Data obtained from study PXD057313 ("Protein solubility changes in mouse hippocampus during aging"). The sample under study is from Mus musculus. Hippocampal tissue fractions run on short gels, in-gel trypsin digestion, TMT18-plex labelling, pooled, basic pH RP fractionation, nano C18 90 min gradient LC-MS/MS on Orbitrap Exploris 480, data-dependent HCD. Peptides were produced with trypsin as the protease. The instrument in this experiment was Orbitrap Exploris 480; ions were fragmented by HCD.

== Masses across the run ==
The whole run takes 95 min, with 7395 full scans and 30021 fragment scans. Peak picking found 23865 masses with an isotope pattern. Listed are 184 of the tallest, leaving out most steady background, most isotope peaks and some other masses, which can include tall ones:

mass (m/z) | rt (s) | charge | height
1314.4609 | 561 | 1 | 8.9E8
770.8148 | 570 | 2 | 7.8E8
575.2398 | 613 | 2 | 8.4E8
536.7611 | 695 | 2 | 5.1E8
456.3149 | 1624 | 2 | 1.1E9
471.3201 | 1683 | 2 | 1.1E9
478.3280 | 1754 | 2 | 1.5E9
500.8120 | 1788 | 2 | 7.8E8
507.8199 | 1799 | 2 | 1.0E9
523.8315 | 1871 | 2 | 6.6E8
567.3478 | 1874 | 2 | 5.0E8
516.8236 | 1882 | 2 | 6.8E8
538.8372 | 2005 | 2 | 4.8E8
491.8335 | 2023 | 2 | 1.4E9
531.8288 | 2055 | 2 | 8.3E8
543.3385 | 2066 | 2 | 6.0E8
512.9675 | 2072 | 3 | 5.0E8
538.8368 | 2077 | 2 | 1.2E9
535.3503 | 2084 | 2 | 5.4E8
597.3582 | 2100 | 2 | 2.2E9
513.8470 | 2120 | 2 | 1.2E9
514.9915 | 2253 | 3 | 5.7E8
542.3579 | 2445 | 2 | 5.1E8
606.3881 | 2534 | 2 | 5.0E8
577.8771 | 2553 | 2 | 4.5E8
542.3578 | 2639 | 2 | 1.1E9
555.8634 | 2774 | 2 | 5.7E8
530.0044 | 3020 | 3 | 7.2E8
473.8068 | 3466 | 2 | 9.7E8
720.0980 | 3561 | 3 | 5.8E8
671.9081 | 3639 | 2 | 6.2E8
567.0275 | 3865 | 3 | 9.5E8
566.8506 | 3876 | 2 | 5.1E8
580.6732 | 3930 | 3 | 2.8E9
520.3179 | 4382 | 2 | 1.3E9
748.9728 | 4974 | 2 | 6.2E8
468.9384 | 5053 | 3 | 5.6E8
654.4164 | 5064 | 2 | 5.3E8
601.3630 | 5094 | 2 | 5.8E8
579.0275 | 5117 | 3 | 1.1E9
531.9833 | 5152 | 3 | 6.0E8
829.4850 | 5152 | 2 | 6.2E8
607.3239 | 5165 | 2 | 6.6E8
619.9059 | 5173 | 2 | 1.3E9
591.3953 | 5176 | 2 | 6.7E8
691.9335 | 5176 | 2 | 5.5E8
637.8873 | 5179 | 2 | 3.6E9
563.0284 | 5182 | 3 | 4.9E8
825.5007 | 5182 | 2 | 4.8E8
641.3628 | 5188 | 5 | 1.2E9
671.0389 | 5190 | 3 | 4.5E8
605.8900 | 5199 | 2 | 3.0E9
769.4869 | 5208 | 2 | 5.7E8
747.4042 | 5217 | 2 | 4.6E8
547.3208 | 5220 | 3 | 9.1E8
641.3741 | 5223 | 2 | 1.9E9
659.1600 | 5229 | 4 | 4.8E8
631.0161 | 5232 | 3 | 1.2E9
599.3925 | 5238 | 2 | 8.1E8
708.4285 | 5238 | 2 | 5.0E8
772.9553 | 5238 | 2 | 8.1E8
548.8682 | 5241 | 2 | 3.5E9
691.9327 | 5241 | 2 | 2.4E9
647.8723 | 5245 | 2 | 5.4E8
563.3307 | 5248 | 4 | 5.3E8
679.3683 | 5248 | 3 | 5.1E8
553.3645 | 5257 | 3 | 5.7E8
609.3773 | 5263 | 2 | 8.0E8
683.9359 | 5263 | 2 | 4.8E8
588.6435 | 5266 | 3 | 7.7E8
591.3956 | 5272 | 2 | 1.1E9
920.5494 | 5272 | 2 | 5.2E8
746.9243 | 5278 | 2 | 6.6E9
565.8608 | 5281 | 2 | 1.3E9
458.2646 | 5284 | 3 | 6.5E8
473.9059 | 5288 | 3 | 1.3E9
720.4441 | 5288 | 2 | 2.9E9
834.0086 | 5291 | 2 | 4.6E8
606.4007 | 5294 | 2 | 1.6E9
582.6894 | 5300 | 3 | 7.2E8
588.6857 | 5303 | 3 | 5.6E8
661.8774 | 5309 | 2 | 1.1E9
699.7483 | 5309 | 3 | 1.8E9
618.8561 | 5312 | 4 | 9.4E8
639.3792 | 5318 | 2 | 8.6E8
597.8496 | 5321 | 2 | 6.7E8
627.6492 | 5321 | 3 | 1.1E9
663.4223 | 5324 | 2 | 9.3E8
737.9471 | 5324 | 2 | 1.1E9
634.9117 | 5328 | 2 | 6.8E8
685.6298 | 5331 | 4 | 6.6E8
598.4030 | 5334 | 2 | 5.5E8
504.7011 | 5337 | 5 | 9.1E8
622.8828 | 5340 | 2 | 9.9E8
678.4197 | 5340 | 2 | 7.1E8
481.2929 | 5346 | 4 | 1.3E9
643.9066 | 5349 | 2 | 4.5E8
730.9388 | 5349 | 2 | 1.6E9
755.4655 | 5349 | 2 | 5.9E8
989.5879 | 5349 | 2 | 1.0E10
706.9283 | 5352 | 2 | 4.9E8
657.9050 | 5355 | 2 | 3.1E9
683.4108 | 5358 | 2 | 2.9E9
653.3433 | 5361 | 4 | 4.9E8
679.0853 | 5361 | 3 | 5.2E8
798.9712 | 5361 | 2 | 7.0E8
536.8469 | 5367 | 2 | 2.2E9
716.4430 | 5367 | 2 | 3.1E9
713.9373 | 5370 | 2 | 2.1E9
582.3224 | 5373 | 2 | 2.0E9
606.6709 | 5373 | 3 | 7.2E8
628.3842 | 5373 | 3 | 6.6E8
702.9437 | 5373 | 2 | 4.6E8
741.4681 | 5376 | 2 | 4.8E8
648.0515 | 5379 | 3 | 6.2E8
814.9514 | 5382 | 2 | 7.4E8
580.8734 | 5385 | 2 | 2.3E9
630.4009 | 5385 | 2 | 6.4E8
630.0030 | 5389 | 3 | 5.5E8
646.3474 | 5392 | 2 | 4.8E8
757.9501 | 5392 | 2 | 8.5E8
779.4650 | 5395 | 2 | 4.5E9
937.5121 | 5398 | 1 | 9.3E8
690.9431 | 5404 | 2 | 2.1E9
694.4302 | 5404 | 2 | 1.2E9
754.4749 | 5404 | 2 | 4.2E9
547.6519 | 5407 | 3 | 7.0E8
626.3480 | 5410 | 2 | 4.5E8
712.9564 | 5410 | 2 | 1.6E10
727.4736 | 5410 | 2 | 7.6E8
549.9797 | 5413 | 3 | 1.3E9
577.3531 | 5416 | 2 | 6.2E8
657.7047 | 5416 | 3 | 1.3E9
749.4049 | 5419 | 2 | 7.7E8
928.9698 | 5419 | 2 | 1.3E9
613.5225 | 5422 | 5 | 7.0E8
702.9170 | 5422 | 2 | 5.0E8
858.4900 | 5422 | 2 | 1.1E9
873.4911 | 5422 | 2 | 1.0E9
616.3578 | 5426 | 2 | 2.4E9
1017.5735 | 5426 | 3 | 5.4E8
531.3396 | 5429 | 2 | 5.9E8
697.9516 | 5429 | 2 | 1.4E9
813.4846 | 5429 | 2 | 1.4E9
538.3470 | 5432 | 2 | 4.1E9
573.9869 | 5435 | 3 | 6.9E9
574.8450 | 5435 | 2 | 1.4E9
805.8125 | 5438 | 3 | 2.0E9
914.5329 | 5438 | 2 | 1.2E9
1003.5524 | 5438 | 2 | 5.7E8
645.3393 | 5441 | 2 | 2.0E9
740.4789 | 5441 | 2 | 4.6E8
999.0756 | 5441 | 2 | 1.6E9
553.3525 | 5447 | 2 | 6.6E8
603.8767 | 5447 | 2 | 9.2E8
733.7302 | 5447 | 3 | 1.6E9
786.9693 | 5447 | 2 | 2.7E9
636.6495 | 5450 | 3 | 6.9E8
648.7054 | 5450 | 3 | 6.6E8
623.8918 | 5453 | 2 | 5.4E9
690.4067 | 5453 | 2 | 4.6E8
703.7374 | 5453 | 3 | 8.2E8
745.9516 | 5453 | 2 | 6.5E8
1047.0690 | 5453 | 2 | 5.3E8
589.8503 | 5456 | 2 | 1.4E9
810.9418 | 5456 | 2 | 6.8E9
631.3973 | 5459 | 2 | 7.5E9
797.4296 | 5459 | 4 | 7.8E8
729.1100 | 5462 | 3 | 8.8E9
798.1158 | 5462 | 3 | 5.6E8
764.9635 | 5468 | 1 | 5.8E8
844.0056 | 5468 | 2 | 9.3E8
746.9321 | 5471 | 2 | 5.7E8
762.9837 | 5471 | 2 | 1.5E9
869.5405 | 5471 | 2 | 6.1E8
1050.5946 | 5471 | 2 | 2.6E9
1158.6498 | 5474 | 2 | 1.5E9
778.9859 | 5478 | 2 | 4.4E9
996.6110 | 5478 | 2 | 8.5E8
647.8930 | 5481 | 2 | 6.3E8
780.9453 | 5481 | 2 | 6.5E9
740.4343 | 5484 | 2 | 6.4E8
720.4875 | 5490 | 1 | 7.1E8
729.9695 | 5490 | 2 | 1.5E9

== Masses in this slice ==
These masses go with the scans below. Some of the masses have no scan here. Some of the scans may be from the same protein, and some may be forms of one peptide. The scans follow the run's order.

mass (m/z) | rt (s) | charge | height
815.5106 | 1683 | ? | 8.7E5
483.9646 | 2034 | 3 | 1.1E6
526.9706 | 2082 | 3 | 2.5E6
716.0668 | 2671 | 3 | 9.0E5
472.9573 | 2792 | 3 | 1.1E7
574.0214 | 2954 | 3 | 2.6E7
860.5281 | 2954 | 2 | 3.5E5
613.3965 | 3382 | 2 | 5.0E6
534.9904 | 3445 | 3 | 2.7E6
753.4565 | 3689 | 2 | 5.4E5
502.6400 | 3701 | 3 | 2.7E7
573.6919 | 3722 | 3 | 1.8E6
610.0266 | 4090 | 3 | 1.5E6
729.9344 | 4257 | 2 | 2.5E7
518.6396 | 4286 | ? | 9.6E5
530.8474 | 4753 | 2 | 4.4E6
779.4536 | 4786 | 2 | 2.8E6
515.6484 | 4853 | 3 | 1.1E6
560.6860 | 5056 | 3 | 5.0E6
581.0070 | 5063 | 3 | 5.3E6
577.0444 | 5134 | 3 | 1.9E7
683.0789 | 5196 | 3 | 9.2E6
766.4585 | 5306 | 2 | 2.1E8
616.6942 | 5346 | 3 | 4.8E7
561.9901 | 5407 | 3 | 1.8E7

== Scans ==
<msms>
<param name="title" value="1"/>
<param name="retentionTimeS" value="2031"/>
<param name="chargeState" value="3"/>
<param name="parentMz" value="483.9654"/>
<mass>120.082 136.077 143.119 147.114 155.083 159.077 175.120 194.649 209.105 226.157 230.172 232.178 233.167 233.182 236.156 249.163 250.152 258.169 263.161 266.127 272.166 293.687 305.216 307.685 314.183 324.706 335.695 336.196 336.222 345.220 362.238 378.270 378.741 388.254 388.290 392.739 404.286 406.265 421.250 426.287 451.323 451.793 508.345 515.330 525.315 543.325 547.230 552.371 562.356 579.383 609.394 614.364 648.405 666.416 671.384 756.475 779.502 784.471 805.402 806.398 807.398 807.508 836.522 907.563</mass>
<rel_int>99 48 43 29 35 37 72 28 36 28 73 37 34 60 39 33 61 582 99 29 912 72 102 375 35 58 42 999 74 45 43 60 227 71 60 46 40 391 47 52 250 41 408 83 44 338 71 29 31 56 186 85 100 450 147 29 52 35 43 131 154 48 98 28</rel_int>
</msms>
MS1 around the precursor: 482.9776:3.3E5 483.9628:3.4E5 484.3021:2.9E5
Likeliest peptide: (tmtpro)-THAGLGTGK(tmtpro) (very strong)
Annotation:
451.323  y1
508.345  y2
609.394  y3
666.416  y4
779.502  y5
836.522  y6
907.563  y7
406.265  b1
543.325  b2
272.166  b2^2
614.364  b3
307.685  b3^2
671.384  b4
336.196  b4^2
784.471  b5
392.739  b5^2
421.250  b6^2
648.405  y4-H2O
324.706  y4-H2O^2
525.315  b2-H2O
263.161  b2-H2O^2
378.270  a1
515.330  a2
756.475  a5
159.077  internal GT
209.105  internal HA
266.127  internal HAG
305.216  whole tag

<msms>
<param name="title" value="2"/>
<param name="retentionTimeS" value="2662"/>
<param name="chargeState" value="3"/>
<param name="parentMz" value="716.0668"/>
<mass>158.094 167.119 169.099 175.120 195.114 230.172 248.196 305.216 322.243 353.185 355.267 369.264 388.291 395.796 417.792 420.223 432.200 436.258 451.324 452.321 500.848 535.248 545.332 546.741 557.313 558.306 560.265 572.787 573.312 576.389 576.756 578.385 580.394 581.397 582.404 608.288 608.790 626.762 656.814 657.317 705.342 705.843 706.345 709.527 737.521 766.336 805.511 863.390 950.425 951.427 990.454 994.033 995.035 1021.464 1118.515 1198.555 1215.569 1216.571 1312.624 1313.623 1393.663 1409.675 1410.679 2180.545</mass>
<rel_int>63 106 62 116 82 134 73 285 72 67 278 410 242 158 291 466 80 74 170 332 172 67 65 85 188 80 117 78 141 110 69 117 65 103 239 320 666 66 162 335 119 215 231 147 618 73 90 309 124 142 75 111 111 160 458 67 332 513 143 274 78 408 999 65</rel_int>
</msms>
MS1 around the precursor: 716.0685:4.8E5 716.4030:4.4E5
Likeliest peptide: (tmtpro)-K(tmtpro)PPPPASPGSSDSSAR (very strong)
Annotation:
175.120  y1
420.223  y4
535.248  y5
766.336  y8
863.390  y9
432.200  y9^2
950.425  y10
1021.464  y11
1118.515  y12
1215.569  y13
608.288  y13^2
1312.624  y14
656.814  y14^2
1409.675  y15
705.342  y15^2
737.521  b1
369.264  b1^2
417.792  b2^2
158.094  y1-NH3
709.527  a1
353.185  internal PPAS
305.216  whole tag
951.427  y10 M+1

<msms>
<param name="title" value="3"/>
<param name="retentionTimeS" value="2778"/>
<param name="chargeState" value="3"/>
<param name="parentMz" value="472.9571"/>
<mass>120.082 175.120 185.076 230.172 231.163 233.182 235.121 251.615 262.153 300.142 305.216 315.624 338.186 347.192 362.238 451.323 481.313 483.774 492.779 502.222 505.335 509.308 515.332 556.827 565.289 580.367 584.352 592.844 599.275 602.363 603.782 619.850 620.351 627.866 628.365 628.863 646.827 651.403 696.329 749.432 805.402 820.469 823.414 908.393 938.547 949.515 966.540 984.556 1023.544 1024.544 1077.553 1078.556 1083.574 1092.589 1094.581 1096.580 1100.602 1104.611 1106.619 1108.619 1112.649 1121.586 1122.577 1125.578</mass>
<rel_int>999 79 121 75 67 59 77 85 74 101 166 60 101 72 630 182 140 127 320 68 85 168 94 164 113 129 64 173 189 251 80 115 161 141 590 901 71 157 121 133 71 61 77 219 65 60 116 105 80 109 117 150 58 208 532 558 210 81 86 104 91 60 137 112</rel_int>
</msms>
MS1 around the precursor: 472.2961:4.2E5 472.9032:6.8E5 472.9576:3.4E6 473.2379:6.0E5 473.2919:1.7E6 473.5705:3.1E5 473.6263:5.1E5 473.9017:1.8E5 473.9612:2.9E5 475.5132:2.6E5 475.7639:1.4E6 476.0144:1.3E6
Likeliest peptide: (tmtpro)-RASFAEK(tmtpro) (strong)
Annotation:
451.323  y1
580.367  y2
651.403  y3
231.163  b1^2
966.540  b6
483.774  b6^2
515.332  b2-NH3
602.363  b3-NH3
749.432  b4-NH3
820.469  b5-NH3
949.515  b6-NH3
938.547  a6
120.082  immonium F
305.216  whole tag

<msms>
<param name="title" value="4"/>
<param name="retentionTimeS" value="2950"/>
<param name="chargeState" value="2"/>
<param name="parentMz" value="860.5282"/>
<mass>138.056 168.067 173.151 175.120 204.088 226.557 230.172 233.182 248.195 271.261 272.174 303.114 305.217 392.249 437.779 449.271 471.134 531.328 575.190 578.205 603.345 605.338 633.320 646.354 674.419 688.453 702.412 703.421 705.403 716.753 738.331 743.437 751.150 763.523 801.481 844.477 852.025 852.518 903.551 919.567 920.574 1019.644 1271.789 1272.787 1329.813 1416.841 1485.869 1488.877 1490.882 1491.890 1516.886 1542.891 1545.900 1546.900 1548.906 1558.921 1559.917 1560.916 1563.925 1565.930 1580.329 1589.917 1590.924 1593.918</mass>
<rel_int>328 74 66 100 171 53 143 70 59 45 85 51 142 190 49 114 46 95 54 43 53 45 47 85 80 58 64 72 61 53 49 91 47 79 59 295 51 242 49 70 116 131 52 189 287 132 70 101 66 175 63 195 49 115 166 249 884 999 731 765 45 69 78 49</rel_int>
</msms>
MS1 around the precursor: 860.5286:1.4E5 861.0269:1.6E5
Likeliest peptide: (tmtpro)-SGPGVVNTK(tmtpro)PR (strong)
Annotation:
175.120  y1
272.174  y2
919.567  y5
1271.789  y9
392.249  b1
449.271  b2
603.345  b4
702.412  b5
801.481  b6
674.419  a5
852.025  prec-NH3^2
305.217  whole tag

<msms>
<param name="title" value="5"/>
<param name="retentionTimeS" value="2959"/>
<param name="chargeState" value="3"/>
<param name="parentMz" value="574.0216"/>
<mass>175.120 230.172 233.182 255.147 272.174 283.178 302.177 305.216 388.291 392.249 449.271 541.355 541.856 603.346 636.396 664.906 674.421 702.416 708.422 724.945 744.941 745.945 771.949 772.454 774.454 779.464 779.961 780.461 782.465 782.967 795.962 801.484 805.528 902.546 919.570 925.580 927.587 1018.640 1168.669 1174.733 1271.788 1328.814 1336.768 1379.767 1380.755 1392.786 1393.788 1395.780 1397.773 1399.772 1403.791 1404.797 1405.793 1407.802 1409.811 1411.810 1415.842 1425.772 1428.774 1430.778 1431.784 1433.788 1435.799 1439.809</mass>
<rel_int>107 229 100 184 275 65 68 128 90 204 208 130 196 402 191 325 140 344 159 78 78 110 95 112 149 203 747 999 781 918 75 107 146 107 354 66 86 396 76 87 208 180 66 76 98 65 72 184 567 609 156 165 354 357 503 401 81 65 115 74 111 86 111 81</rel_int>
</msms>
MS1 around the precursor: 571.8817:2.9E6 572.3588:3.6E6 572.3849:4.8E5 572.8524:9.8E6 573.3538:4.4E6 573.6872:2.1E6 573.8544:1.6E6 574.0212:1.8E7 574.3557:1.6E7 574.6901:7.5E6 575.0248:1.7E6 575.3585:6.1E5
Same neutral mass as scan 4, at another charge and at about the same time. Shared peaks include scan 4's b2, b4, b5, b6, y1, y2, y5 and y9.
Likeliest peptide: (tmtpro)-SGPGVVNTK(tmtpro)PR (very strong)
Annotation:
175.120  y1
272.174  y2
805.528  y4
919.570  y5
1018.640  y6
1174.733  y8
1271.788  y9
636.396  y9^2
1328.814  y10
664.906  y10^2
392.249  b1
449.271  b2
603.346  b4
702.416  b5
801.484  b6
724.945  b9^2
255.147  y2-NH3
902.546  y5-NH3
674.421  a5
305.216  whole tag

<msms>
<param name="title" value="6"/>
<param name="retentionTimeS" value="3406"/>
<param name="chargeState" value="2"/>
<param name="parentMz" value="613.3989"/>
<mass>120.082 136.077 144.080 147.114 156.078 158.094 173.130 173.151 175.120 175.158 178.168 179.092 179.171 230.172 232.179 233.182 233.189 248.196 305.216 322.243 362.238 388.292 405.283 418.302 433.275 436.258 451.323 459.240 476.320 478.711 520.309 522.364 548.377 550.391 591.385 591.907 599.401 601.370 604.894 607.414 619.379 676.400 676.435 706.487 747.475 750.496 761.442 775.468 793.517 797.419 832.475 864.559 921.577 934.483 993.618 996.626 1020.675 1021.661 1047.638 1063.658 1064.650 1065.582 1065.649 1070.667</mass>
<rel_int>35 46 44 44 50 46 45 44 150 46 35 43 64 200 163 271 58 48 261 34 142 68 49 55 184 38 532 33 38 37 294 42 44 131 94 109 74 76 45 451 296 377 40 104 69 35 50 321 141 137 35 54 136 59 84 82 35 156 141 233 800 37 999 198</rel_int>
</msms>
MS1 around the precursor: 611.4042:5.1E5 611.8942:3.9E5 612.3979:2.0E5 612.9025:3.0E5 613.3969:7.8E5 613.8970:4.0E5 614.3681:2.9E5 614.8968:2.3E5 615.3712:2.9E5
Likeliest peptide: (tmtpro)-GASVGVK(tmtpro) (very strong)
Annotation:
451.323  y1
550.391  y2
607.414  y3
706.487  y4
793.517  y5
864.559  y6
362.238  b1
433.275  b2
520.309  b3
619.379  b4
676.400  b5
775.468  b6
601.370  b4-H2O
405.283  a2
591.385  a4
747.475  a6
305.216  whole tag

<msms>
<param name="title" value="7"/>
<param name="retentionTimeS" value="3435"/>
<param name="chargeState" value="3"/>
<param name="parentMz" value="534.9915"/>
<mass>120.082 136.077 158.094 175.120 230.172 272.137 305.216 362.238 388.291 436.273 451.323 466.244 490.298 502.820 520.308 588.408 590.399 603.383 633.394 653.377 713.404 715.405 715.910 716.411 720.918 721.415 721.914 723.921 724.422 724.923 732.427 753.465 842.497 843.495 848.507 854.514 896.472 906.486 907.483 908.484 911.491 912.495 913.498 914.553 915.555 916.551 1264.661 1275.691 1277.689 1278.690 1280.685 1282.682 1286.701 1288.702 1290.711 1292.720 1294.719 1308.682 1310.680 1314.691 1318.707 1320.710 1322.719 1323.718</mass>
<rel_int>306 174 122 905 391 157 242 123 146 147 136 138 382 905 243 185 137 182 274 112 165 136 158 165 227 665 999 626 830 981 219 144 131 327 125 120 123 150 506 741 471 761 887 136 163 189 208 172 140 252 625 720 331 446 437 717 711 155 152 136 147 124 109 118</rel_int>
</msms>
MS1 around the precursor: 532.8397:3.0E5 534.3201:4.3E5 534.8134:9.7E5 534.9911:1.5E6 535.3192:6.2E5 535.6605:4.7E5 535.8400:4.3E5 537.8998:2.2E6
Likeliest peptide: (tmtpro)-GQLETYK(tmtpro)R (strong)
Annotation:
175.120  y1
436.273  y4^2
362.238  b1
490.298  b2
603.383  b3
732.427  b4
158.094  y1-NH3
590.399  y2-NH3
753.465  y3-NH3
854.514  y4-NH3
715.405  b4-NH3
136.077  immonium Y
305.216  whole tag

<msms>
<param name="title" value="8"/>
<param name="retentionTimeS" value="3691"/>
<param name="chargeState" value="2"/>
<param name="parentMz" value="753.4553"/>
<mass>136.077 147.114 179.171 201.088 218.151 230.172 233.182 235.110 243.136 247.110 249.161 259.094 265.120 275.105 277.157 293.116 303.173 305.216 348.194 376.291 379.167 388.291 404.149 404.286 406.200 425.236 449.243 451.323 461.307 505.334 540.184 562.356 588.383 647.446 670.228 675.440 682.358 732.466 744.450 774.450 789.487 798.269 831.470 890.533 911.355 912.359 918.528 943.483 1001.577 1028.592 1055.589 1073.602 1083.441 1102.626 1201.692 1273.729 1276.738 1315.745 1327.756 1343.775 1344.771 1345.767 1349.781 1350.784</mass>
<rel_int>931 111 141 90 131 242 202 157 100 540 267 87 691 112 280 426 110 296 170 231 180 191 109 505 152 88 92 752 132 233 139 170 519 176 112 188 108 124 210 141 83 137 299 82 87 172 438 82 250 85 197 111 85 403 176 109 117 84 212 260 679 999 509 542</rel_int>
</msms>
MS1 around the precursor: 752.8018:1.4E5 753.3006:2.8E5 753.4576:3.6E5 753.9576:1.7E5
Likeliest peptide: (tmtpro)-VTGLGGEHK(tmtpro) (very strong)
Annotation:
451.323  y1
588.383  y2
774.450  y4
831.470  y5
1001.577  y7
1102.626  y8
404.286  b1
505.334  b2
562.356  b3
675.440  b4
732.466  b5
789.487  b6
918.528  b7
1055.589  b8
376.291  a1
647.446  a4
890.533  a7
744.450  prec-H2O^2
305.216  whole tag

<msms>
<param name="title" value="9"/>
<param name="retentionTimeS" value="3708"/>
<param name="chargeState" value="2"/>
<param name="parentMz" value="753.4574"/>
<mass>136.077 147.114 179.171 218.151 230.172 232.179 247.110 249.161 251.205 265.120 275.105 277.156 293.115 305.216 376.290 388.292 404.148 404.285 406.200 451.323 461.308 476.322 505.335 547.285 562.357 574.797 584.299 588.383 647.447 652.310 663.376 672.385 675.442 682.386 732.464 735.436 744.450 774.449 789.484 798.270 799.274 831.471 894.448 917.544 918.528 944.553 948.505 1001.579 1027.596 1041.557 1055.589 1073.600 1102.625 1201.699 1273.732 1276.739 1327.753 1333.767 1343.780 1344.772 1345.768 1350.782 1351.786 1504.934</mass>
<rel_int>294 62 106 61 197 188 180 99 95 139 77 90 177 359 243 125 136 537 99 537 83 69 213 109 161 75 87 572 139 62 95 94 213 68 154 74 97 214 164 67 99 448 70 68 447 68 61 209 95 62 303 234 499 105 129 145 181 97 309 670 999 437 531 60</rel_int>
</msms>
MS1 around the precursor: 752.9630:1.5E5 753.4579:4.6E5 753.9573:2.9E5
The same precursor as scan 8 and at about the same time. Shared peaks include that scan's b7, b8, y1, y2, y4, y5, y7 and y8.
Likeliest peptide: (tmtpro)-VTGLGGEHK(tmtpro) (very strong)
Annotation:
451.323  y1
588.383  y2
774.449  y4
831.471  y5
944.553  y6
1001.579  y7
1102.625  y8
404.285  b1
505.335  b2
562.357  b3
675.442  b4
732.464  b5
789.484  b6
918.528  b7
1055.589  b8
376.290  a1
647.447  a4
1027.596  a8
744.450  prec-H2O^2
305.216  whole tag

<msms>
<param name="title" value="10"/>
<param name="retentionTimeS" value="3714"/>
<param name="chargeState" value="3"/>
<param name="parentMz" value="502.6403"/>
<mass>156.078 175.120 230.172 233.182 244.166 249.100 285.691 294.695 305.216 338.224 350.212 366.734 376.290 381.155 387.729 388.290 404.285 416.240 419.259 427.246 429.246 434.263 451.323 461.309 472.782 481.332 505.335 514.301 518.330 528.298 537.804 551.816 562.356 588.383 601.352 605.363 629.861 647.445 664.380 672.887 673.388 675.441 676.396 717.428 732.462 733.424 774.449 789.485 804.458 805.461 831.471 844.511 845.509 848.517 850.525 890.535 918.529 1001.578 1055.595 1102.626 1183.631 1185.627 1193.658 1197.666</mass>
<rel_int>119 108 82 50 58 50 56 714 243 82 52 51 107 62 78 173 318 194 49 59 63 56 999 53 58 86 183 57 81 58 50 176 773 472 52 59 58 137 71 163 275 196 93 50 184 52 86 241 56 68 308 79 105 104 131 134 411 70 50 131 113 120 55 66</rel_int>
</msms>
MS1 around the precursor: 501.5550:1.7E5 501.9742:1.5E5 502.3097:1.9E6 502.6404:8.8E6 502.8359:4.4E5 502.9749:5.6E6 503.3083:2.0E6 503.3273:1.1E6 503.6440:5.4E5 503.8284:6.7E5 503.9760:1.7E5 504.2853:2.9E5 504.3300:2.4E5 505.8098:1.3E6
Same neutral mass as scan 9, at another charge and at about the same time. The peaks in common include scan 9's b7, b8, y1, y2, y4, y5, y7 and y8.
Likeliest peptide: (tmtpro)-VTGLGGEHK(tmtpro) (very strong)
Annotation:
451.323  y1
588.383  y2
294.695  y2^2
717.428  y3
774.449  y4
387.729  y4^2
831.471  y5
416.240  y5^2
472.782  y6^2
1001.578  y7
1102.626  y8
551.816  y8^2
404.285  b1
505.335  b2
562.356  b3
675.441  b4
732.462  b5
789.485  b6
918.529  b7
1055.595  b8
528.298  b8^2
350.212  y3-H2O^2
376.290  a1
647.445  a4
890.535  a7
381.155  internal GGEH
305.216  whole tag

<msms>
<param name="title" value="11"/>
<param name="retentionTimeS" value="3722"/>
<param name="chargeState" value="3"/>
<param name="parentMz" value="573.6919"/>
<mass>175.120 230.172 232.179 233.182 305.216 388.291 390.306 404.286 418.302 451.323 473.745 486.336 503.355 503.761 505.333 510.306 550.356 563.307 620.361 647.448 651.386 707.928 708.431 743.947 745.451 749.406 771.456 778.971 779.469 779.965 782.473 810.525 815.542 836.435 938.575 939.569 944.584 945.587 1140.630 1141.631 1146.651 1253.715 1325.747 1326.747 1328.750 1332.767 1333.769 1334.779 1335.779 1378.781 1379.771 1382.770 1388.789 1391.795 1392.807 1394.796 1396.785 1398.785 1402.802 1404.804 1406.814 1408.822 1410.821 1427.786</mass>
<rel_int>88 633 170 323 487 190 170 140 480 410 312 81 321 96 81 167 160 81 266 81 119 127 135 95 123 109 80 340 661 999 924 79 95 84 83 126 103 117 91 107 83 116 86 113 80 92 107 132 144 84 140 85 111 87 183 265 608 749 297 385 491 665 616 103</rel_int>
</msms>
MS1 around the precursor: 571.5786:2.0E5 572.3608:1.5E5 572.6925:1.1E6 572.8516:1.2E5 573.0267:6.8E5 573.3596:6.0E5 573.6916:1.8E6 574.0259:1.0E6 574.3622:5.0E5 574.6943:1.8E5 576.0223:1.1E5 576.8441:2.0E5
Likeliest peptide: (tmtpro)-LSDESK(tmtpro)K(tmtpro) (strong)
Annotation:
451.323  y1
550.356  y4^2
651.386  y6^2
418.302  b1
505.333  b2
620.361  b3
749.406  b4
836.435  b5
390.306  a1
305.216  whole tag

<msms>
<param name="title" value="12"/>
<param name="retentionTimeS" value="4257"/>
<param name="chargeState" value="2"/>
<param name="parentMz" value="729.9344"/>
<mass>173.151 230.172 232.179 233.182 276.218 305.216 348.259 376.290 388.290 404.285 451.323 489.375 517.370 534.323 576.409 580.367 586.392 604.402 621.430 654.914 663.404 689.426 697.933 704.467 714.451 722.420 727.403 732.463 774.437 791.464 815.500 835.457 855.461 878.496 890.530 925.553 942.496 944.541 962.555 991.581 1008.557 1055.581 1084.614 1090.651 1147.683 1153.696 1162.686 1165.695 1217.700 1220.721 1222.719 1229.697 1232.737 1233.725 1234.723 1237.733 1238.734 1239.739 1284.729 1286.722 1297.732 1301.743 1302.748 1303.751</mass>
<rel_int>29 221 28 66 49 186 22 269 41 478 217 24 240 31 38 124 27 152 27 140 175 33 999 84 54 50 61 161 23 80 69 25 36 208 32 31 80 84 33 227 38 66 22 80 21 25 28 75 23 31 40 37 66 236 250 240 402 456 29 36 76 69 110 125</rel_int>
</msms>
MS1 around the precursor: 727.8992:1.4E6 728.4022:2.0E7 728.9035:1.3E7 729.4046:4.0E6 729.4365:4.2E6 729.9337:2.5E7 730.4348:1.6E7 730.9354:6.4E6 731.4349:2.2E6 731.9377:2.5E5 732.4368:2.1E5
Likeliest peptide: (tmtpro)-VLSQM(ox)EK(tmtpro) (very strong)
Annotation:
451.323  y1
580.367  y2
727.403  y3
855.461  y4
942.496  y5
1055.581  y6
404.285  b1
517.370  b2
604.402  b3
732.463  b4
663.404  y3-CH4SO
791.464  y4-CH4SO
878.496  y5-CH4SO
991.581  y6-CH4SO
586.392  b3-H2O
714.451  b4-H2O
815.500  b5-CH4SO
944.541  b6-CH4SO
376.290  a1
489.375  a2
576.409  a3
704.467  a4
697.933  prec-CH4SO^2
305.216  whole tag

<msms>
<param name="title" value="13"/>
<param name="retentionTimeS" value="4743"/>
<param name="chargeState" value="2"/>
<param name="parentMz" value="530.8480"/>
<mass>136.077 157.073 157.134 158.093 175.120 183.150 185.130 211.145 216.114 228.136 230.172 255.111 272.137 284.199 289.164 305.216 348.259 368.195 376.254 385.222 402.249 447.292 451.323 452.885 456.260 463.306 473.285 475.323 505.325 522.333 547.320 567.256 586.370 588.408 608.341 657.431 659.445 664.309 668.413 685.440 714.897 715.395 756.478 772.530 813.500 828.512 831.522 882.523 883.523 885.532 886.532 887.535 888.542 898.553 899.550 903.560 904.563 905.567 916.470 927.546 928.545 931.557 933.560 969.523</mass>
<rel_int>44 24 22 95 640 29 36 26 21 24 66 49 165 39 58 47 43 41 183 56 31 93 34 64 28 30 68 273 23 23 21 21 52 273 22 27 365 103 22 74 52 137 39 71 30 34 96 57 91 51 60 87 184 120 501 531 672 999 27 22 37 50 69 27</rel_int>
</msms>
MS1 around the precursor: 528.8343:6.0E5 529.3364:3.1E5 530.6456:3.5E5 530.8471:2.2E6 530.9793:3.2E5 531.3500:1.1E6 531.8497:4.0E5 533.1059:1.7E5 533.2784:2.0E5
Likeliest peptide: (tmtpro)-AVIALNR (very strong)
Annotation:
175.120  y1
289.164  y2
402.249  y3
473.285  y4
586.370  y5
685.440  y6
376.254  b1
475.323  b2
588.408  b3
659.445  b4
772.530  b5
158.093  y1-NH3
272.137  y2-NH3
385.222  y3-NH3
456.260  y4-NH3
668.413  y6-NH3
348.259  a1
522.333  prec-NH3^2
284.199  internal VIA
305.216  whole tag

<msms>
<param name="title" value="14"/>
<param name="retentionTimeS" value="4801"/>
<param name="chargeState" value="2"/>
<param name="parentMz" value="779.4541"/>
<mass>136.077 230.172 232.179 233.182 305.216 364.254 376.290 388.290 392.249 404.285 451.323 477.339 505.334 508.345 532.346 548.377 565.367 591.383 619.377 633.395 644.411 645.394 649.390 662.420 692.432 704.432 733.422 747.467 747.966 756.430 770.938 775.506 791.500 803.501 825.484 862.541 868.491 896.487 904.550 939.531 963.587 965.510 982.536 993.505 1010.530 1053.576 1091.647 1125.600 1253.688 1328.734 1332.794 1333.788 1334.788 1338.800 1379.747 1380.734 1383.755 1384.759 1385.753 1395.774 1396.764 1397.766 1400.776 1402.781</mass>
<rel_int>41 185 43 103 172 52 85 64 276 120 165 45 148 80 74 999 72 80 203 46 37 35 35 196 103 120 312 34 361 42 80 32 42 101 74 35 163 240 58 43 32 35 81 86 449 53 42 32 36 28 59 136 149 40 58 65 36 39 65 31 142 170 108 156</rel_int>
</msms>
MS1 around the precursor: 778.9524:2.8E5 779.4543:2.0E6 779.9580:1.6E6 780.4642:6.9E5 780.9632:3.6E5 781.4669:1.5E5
Likeliest peptide: (tmtpro)-SINNYNPK(tmtpro) (very strong)
Annotation:
451.323  y1
548.377  y2
662.420  y3
825.484  y4
939.531  y5
1053.576  y6
392.249  b1
505.334  b2
619.377  b3
733.422  b4
896.487  b5
1010.530  b6
644.411  y3-H2O
645.394  y3-NH3
993.505  b6-NH3
364.254  a1
477.339  a2
591.383  a3
868.491  a5
982.536  a6
770.938  prec-NH3^2
136.077  immonium Y
305.216  whole tag

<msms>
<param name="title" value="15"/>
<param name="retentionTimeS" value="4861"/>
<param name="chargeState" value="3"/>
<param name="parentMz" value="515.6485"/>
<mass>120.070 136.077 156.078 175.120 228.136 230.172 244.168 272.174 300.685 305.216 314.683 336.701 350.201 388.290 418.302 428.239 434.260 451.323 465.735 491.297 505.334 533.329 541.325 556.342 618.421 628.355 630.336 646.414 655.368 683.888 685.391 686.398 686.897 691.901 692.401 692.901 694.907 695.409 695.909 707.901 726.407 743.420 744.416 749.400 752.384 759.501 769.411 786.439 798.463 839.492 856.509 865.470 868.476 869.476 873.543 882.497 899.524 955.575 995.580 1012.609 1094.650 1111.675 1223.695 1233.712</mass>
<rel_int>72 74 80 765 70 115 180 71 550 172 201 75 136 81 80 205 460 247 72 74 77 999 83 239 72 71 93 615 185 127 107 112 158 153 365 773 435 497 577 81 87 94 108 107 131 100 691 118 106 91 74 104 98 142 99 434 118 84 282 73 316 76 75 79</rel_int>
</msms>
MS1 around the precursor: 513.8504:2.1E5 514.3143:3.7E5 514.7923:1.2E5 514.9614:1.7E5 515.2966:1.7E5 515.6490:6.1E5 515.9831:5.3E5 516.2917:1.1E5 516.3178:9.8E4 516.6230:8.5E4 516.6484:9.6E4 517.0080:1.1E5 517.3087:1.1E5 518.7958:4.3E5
Likeliest peptide: (tmtpro)-EVLINNINRR (very strong)
Annotation:
175.120  y1
336.701  y5^2
786.439  y6
899.524  y7
1012.609  y8
1111.675  y9
556.342  y9^2
434.260  b1
533.329  b2
646.414  b3
759.501  b4
873.543  b5
428.239  y3-NH3
541.325  y4-NH3
655.368  y5-NH3
769.411  y6-NH3
882.497  y7-NH3
995.580  y8-NH3
1094.650  y9-NH3
856.509  b5-NH3
505.334  a2
618.421  a3
228.136  internal IN
305.216  whole tag

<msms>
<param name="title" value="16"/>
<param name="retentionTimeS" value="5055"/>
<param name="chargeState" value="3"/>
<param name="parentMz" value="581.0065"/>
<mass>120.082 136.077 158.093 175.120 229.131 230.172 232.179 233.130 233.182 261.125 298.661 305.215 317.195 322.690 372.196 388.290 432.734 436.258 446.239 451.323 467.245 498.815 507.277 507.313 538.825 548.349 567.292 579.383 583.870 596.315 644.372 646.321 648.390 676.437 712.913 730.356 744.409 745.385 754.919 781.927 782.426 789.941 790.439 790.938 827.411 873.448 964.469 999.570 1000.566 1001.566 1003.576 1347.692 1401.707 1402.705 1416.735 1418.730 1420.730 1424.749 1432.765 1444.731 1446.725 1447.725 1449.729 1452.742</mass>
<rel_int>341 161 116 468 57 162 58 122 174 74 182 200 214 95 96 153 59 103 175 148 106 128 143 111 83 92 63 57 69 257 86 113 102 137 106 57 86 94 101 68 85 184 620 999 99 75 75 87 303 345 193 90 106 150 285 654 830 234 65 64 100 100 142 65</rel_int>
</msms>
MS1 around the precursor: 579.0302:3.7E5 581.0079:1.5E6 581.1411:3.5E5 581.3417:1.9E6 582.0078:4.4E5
Likeliest peptide: (tmtpro)-MK(tmtpro)QVAEEAAR (very strong)
Annotation:
175.120  y1
317.195  y3
446.239  y4
646.321  y6
745.385  y7
873.448  y8
436.258  b1
498.815  b3^2
548.349  b4^2
583.870  b5^2
648.390  b6^2
712.913  b7^2
158.093  y1-NH3
229.131  y2-NH3
644.372  y9-H2O^2
305.215  whole tag

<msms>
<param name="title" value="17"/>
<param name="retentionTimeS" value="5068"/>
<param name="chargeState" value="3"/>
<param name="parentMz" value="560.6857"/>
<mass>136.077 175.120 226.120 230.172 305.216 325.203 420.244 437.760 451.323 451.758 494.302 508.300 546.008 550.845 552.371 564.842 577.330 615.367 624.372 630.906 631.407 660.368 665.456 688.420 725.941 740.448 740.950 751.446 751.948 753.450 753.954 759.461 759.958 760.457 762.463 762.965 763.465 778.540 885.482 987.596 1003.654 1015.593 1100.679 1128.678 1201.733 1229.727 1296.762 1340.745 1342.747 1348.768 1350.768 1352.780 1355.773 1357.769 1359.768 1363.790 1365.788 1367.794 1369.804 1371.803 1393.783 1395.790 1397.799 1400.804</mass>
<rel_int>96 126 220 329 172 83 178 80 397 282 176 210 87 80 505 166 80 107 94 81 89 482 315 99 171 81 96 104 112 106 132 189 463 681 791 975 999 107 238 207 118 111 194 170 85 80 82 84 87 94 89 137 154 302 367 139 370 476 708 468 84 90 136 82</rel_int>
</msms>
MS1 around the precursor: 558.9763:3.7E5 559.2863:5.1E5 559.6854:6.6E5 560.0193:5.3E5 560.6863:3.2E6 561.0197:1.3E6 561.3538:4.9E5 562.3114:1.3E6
Likeliest peptide: (tmtpro)-DRTPQILTK(tmtpro) (very strong)
Annotation:
451.323  y1
552.371  y2
665.456  y3
778.540  y4
1003.654  y6
630.906  y8^2
420.244  b1
451.758  b5^2
1015.593  b6
508.300  b6^2
1128.678  b7
564.842  b7^2
1229.727  b8
615.367  b8^2
660.368  b3-NH3
885.482  b5-NH3
987.596  a6
1100.679  a7
1201.733  a8
305.216  whole tag
631.407  y8^2 M+1

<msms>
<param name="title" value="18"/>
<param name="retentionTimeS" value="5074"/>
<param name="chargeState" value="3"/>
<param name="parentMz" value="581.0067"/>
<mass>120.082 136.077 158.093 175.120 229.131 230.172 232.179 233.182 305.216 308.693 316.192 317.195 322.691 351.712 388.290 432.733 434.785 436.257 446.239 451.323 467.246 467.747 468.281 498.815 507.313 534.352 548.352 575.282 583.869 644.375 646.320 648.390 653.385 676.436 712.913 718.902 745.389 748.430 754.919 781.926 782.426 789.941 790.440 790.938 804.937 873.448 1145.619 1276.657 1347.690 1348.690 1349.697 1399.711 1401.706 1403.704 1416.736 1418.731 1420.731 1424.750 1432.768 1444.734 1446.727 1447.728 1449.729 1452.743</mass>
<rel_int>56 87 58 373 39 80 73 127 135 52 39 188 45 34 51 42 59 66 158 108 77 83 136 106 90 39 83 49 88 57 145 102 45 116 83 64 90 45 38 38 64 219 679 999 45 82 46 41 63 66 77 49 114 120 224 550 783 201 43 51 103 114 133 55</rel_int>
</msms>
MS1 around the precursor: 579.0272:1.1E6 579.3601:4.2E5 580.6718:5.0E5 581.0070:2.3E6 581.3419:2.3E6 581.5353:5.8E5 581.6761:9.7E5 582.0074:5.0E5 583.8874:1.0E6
The same precursor as scan 16 and at about the same time. Recurring here: scan 16's b6^2, b7^2, y1, y3, y4, y6, y7 and y8.
Likeliest peptide: (tmtpro)-MK(tmtpro)QVAEEAAR (very strong)
Annotation:
175.120  y1
317.195  y3
446.239  y4
575.282  y5
646.320  y6
745.389  y7
873.448  y8
653.385  y9^2
436.257  b1
434.785  b2^2
498.815  b3^2
548.352  b4^2
583.869  b5^2
648.390  b6^2
712.913  b7^2
748.430  b8^2
158.093  y1-NH3
229.131  y2-NH3
644.375  y9-H2O^2
305.216  whole tag

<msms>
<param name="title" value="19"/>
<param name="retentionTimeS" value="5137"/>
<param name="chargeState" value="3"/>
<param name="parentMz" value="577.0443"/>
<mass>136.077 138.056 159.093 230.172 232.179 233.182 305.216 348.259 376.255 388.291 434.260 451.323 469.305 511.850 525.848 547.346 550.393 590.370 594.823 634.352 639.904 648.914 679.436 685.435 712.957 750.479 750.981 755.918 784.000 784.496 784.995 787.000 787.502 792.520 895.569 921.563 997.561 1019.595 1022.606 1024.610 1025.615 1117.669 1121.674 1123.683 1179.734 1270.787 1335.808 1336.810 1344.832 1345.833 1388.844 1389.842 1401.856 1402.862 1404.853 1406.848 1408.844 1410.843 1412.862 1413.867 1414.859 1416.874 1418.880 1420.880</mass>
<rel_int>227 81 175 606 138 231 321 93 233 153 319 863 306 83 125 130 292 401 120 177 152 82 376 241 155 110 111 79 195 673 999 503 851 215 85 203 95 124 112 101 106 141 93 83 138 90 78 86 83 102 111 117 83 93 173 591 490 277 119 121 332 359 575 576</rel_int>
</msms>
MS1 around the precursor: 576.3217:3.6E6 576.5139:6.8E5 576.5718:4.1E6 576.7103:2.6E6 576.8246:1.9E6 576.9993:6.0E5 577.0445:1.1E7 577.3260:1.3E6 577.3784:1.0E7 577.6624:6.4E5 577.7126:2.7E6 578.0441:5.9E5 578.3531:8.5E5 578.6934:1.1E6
Likeliest peptide: (tmtpro)-AK(tmtpro)EIEVK(tmtpro) (very strong)
Annotation:
451.323  y1
550.393  y2
679.436  y3
792.520  y4
921.563  y5
376.255  b1
469.305  b3^2
525.848  b4^2
1179.734  b5
590.370  b5^2
639.904  b6^2
348.259  a1
305.216  whole tag

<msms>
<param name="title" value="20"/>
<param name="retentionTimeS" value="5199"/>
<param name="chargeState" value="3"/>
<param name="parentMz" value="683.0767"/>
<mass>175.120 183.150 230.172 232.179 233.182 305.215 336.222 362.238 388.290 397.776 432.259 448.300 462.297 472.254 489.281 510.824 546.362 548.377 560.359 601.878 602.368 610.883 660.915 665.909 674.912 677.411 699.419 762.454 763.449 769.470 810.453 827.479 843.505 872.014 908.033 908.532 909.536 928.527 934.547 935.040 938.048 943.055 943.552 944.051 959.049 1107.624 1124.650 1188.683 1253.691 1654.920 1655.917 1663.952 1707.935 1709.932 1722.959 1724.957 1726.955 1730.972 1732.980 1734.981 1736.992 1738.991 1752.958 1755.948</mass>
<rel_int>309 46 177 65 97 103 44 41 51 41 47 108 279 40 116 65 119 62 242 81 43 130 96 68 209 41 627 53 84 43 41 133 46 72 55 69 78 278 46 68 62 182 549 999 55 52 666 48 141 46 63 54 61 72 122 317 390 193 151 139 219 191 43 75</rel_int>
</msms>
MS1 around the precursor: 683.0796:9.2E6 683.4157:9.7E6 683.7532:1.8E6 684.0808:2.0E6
Likeliest peptide: (tmtpro)-GK(tmtpro)EPVTQPLGGSIR (strong)
Annotation:
175.120  y1
432.259  y4
489.281  y5
602.368  y6
699.419  y7
827.479  y8
928.527  y9
1124.650  y11
1253.691  y12
843.505  y13^2
362.238  b1
397.776  b2^2
462.297  b3^2
510.824  b4^2
560.359  b5^2
610.883  b6^2
674.912  b7^2
472.254  y5-NH3
810.453  y8-NH3
1107.624  y11-NH3
601.878  b6-H2O^2
665.909  b7-H2O^2
872.014  b12-NH3^2
677.411  prec-NH3^3
305.215  whole tag

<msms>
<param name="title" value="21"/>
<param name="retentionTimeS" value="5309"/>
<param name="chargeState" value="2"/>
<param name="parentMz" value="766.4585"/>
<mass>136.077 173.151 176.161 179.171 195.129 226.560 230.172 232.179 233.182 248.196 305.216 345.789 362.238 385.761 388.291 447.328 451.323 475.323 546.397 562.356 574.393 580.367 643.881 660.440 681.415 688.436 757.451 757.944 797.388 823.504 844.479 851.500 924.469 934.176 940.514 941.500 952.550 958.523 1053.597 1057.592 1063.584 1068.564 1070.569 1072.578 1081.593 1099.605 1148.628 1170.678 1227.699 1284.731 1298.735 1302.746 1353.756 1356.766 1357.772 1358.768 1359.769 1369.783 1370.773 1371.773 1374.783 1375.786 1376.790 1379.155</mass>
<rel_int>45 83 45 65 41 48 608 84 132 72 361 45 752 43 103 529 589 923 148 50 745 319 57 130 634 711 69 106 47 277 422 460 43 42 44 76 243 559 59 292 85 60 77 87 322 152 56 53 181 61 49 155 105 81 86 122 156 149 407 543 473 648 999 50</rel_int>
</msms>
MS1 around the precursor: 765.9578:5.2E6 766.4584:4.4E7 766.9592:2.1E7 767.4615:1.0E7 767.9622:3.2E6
Likeliest peptide: (tmtpro)-GIVNYTEK(tmtpro) (very strong)
Annotation:
451.323  y1
580.367  y2
681.415  y3
844.479  y4
958.523  y5
1057.592  y6
1170.678  y7
362.238  b1
475.323  b2
574.393  b3
688.436  b4
851.500  b5
952.550  b6
1081.593  b7
562.356  y2-H2O
940.514  y5-H2O
941.500  y5-NH3
1063.584  b7-H2O
447.328  a2
546.397  a3
660.440  a4
823.504  a5
1053.597  a7
757.451  prec-H2O^2
757.944  prec-NH3^2
136.077  immonium Y
305.216  whole tag

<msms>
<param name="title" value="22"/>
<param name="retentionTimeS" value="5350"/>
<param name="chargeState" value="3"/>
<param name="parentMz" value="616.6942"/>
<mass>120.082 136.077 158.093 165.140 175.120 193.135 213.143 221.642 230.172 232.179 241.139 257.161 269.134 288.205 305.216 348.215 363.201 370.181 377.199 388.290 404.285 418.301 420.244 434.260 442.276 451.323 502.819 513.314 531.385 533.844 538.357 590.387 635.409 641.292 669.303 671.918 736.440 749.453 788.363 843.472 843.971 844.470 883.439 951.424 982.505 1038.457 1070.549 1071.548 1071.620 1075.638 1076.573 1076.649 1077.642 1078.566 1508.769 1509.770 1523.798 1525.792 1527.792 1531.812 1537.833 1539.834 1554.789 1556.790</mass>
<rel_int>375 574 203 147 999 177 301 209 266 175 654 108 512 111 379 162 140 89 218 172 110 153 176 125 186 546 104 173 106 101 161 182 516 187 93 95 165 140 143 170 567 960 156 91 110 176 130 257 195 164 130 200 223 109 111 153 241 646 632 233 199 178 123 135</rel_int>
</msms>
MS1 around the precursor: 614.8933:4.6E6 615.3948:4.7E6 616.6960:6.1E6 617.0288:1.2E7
Likeliest peptide: (tmtpro)-EK(tmtpro)VTIYEAMR (very strong)
Annotation:
175.120  y1
377.199  y3
669.303  y5
883.439  y7
982.505  y8
434.260  b1
533.844  b4^2
590.387  b5^2
671.918  b6^2
736.440  b7^2
158.093  y1-NH3
136.077  immonium Y
305.216  whole tag

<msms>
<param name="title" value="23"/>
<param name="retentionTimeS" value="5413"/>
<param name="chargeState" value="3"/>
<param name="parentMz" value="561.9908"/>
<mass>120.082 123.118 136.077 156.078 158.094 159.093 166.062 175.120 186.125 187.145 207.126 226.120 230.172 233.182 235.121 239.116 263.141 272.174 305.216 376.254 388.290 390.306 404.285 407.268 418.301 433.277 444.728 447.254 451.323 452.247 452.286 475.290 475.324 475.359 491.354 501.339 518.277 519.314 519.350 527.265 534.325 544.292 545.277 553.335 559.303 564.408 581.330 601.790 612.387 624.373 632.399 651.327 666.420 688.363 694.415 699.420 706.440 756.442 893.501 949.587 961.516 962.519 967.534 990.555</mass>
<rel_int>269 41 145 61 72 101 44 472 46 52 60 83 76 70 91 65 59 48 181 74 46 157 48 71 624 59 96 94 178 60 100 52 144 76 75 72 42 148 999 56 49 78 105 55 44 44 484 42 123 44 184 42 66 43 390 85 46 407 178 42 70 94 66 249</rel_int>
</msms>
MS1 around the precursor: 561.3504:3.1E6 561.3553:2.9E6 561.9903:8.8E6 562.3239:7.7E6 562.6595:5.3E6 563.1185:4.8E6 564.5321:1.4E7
Likeliest peptide: (tmtpro)-FELPHGSPQLVR (very strong)
Annotation:
175.120  y1
612.387  y5
699.420  y6
756.442  y7
893.501  y8
447.254  y8^2
990.555  y9
452.286  b1
581.330  b2
694.415  b3
158.094  y1-NH3
967.534  b6-H2O
553.335  a2
666.420  a3
120.082  immonium F
305.216  whole tag

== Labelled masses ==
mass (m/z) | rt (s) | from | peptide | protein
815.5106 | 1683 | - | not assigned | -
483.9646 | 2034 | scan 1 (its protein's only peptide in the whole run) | (tmtpro)-THAGLGTGK(tmtpro) | Aggf1 (rests on one peptide)
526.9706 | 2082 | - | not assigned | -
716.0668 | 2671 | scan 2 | (tmtpro)-K(tmtpro)PPPPASPGSSDSSAR | Map1s
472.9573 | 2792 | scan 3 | (tmtpro)-RASFAEK(tmtpro) | Plec
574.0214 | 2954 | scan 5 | (tmtpro)-SGPGVVNTK(tmtpro)PR | Map1s
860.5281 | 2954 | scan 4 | (tmtpro)-SGPGVVNTK(tmtpro)PR | Map1s
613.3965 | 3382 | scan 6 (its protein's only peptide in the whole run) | (tmtpro)-GASVGVK(tmtpro) | Amer3 (rests on one peptide)
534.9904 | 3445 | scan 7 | (tmtpro)-GQLETYK(tmtpro)R | Hook3
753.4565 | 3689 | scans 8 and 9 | (tmtpro)-VTGLGGEHK(tmtpro) | Ksr1
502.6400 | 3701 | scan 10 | (tmtpro)-VTGLGGEHK(tmtpro) | Ksr1
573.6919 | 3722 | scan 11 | (tmtpro)-LSDESK(tmtpro)K(tmtpro) | Hook3
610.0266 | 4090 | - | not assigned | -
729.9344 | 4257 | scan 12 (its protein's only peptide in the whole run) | (tmtpro)-VLSQM(ox)EK(tmtpro) | Got1 (rests on one peptide)
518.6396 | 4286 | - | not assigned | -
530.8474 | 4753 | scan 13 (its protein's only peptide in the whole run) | (tmtpro)-AVIALNR | Gpcpd1 (rests on one peptide)
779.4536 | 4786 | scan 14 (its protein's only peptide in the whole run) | (tmtpro)-SINNYNPK(tmtpro) | Ythdf2 (rests on one peptide)
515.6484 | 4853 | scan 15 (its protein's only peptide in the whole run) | (tmtpro)-EVLINNINRR | Eif2s1 (rests on one peptide)
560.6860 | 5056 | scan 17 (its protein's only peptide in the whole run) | (tmtpro)-DRTPQILTK(tmtpro) | Armt1 (rests on one peptide)
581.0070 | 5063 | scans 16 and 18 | (tmtpro)-MK(tmtpro)QVAEEAAR | Plec
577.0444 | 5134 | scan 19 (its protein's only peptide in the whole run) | (tmtpro)-AK(tmtpro)EIEVK(tmtpro) | Vps53 (rests on one peptide)
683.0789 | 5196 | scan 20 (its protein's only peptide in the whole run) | (tmtpro)-GK(tmtpro)EPVTQPLGGSIR | Mast4 (rests on one peptide)
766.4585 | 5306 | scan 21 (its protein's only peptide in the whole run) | (tmtpro)-GIVNYTEK(tmtpro) | Prepl (rests on one peptide)
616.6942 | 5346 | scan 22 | (tmtpro)-EK(tmtpro)VTIYEAMR | Plec
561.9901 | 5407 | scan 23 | (tmtpro)-FELPHGSPQLVR | Ksr1

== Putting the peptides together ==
- Scans 2, 4 and 5: 2 peptides of Microtubule-associated protein 1S (Map1s, Q8C052). These scans cover residues 520-530 and 678-693 of its 973 residues.
- Scans 3, 16, 18 and 22: 3 peptides of Plectin (Plec, Q9QXS1). These scans cover residues 1727-1733, 2418-2427 and 3511-3520 of its 4691 residues.
- Scans 7 and 11: 2 peptides of Protein Hook homolog 3 (Hook3, Q8BUK6). These scans cover residues 366-373 and 382-388 of its 718 residues.
- Scans 8, 9, 10 and 23: 2 peptides of Kinase suppressor of Ras 1 (Ksr1, Q61097). These scans cover residues 168-176 and 314-325 of its 873 residues.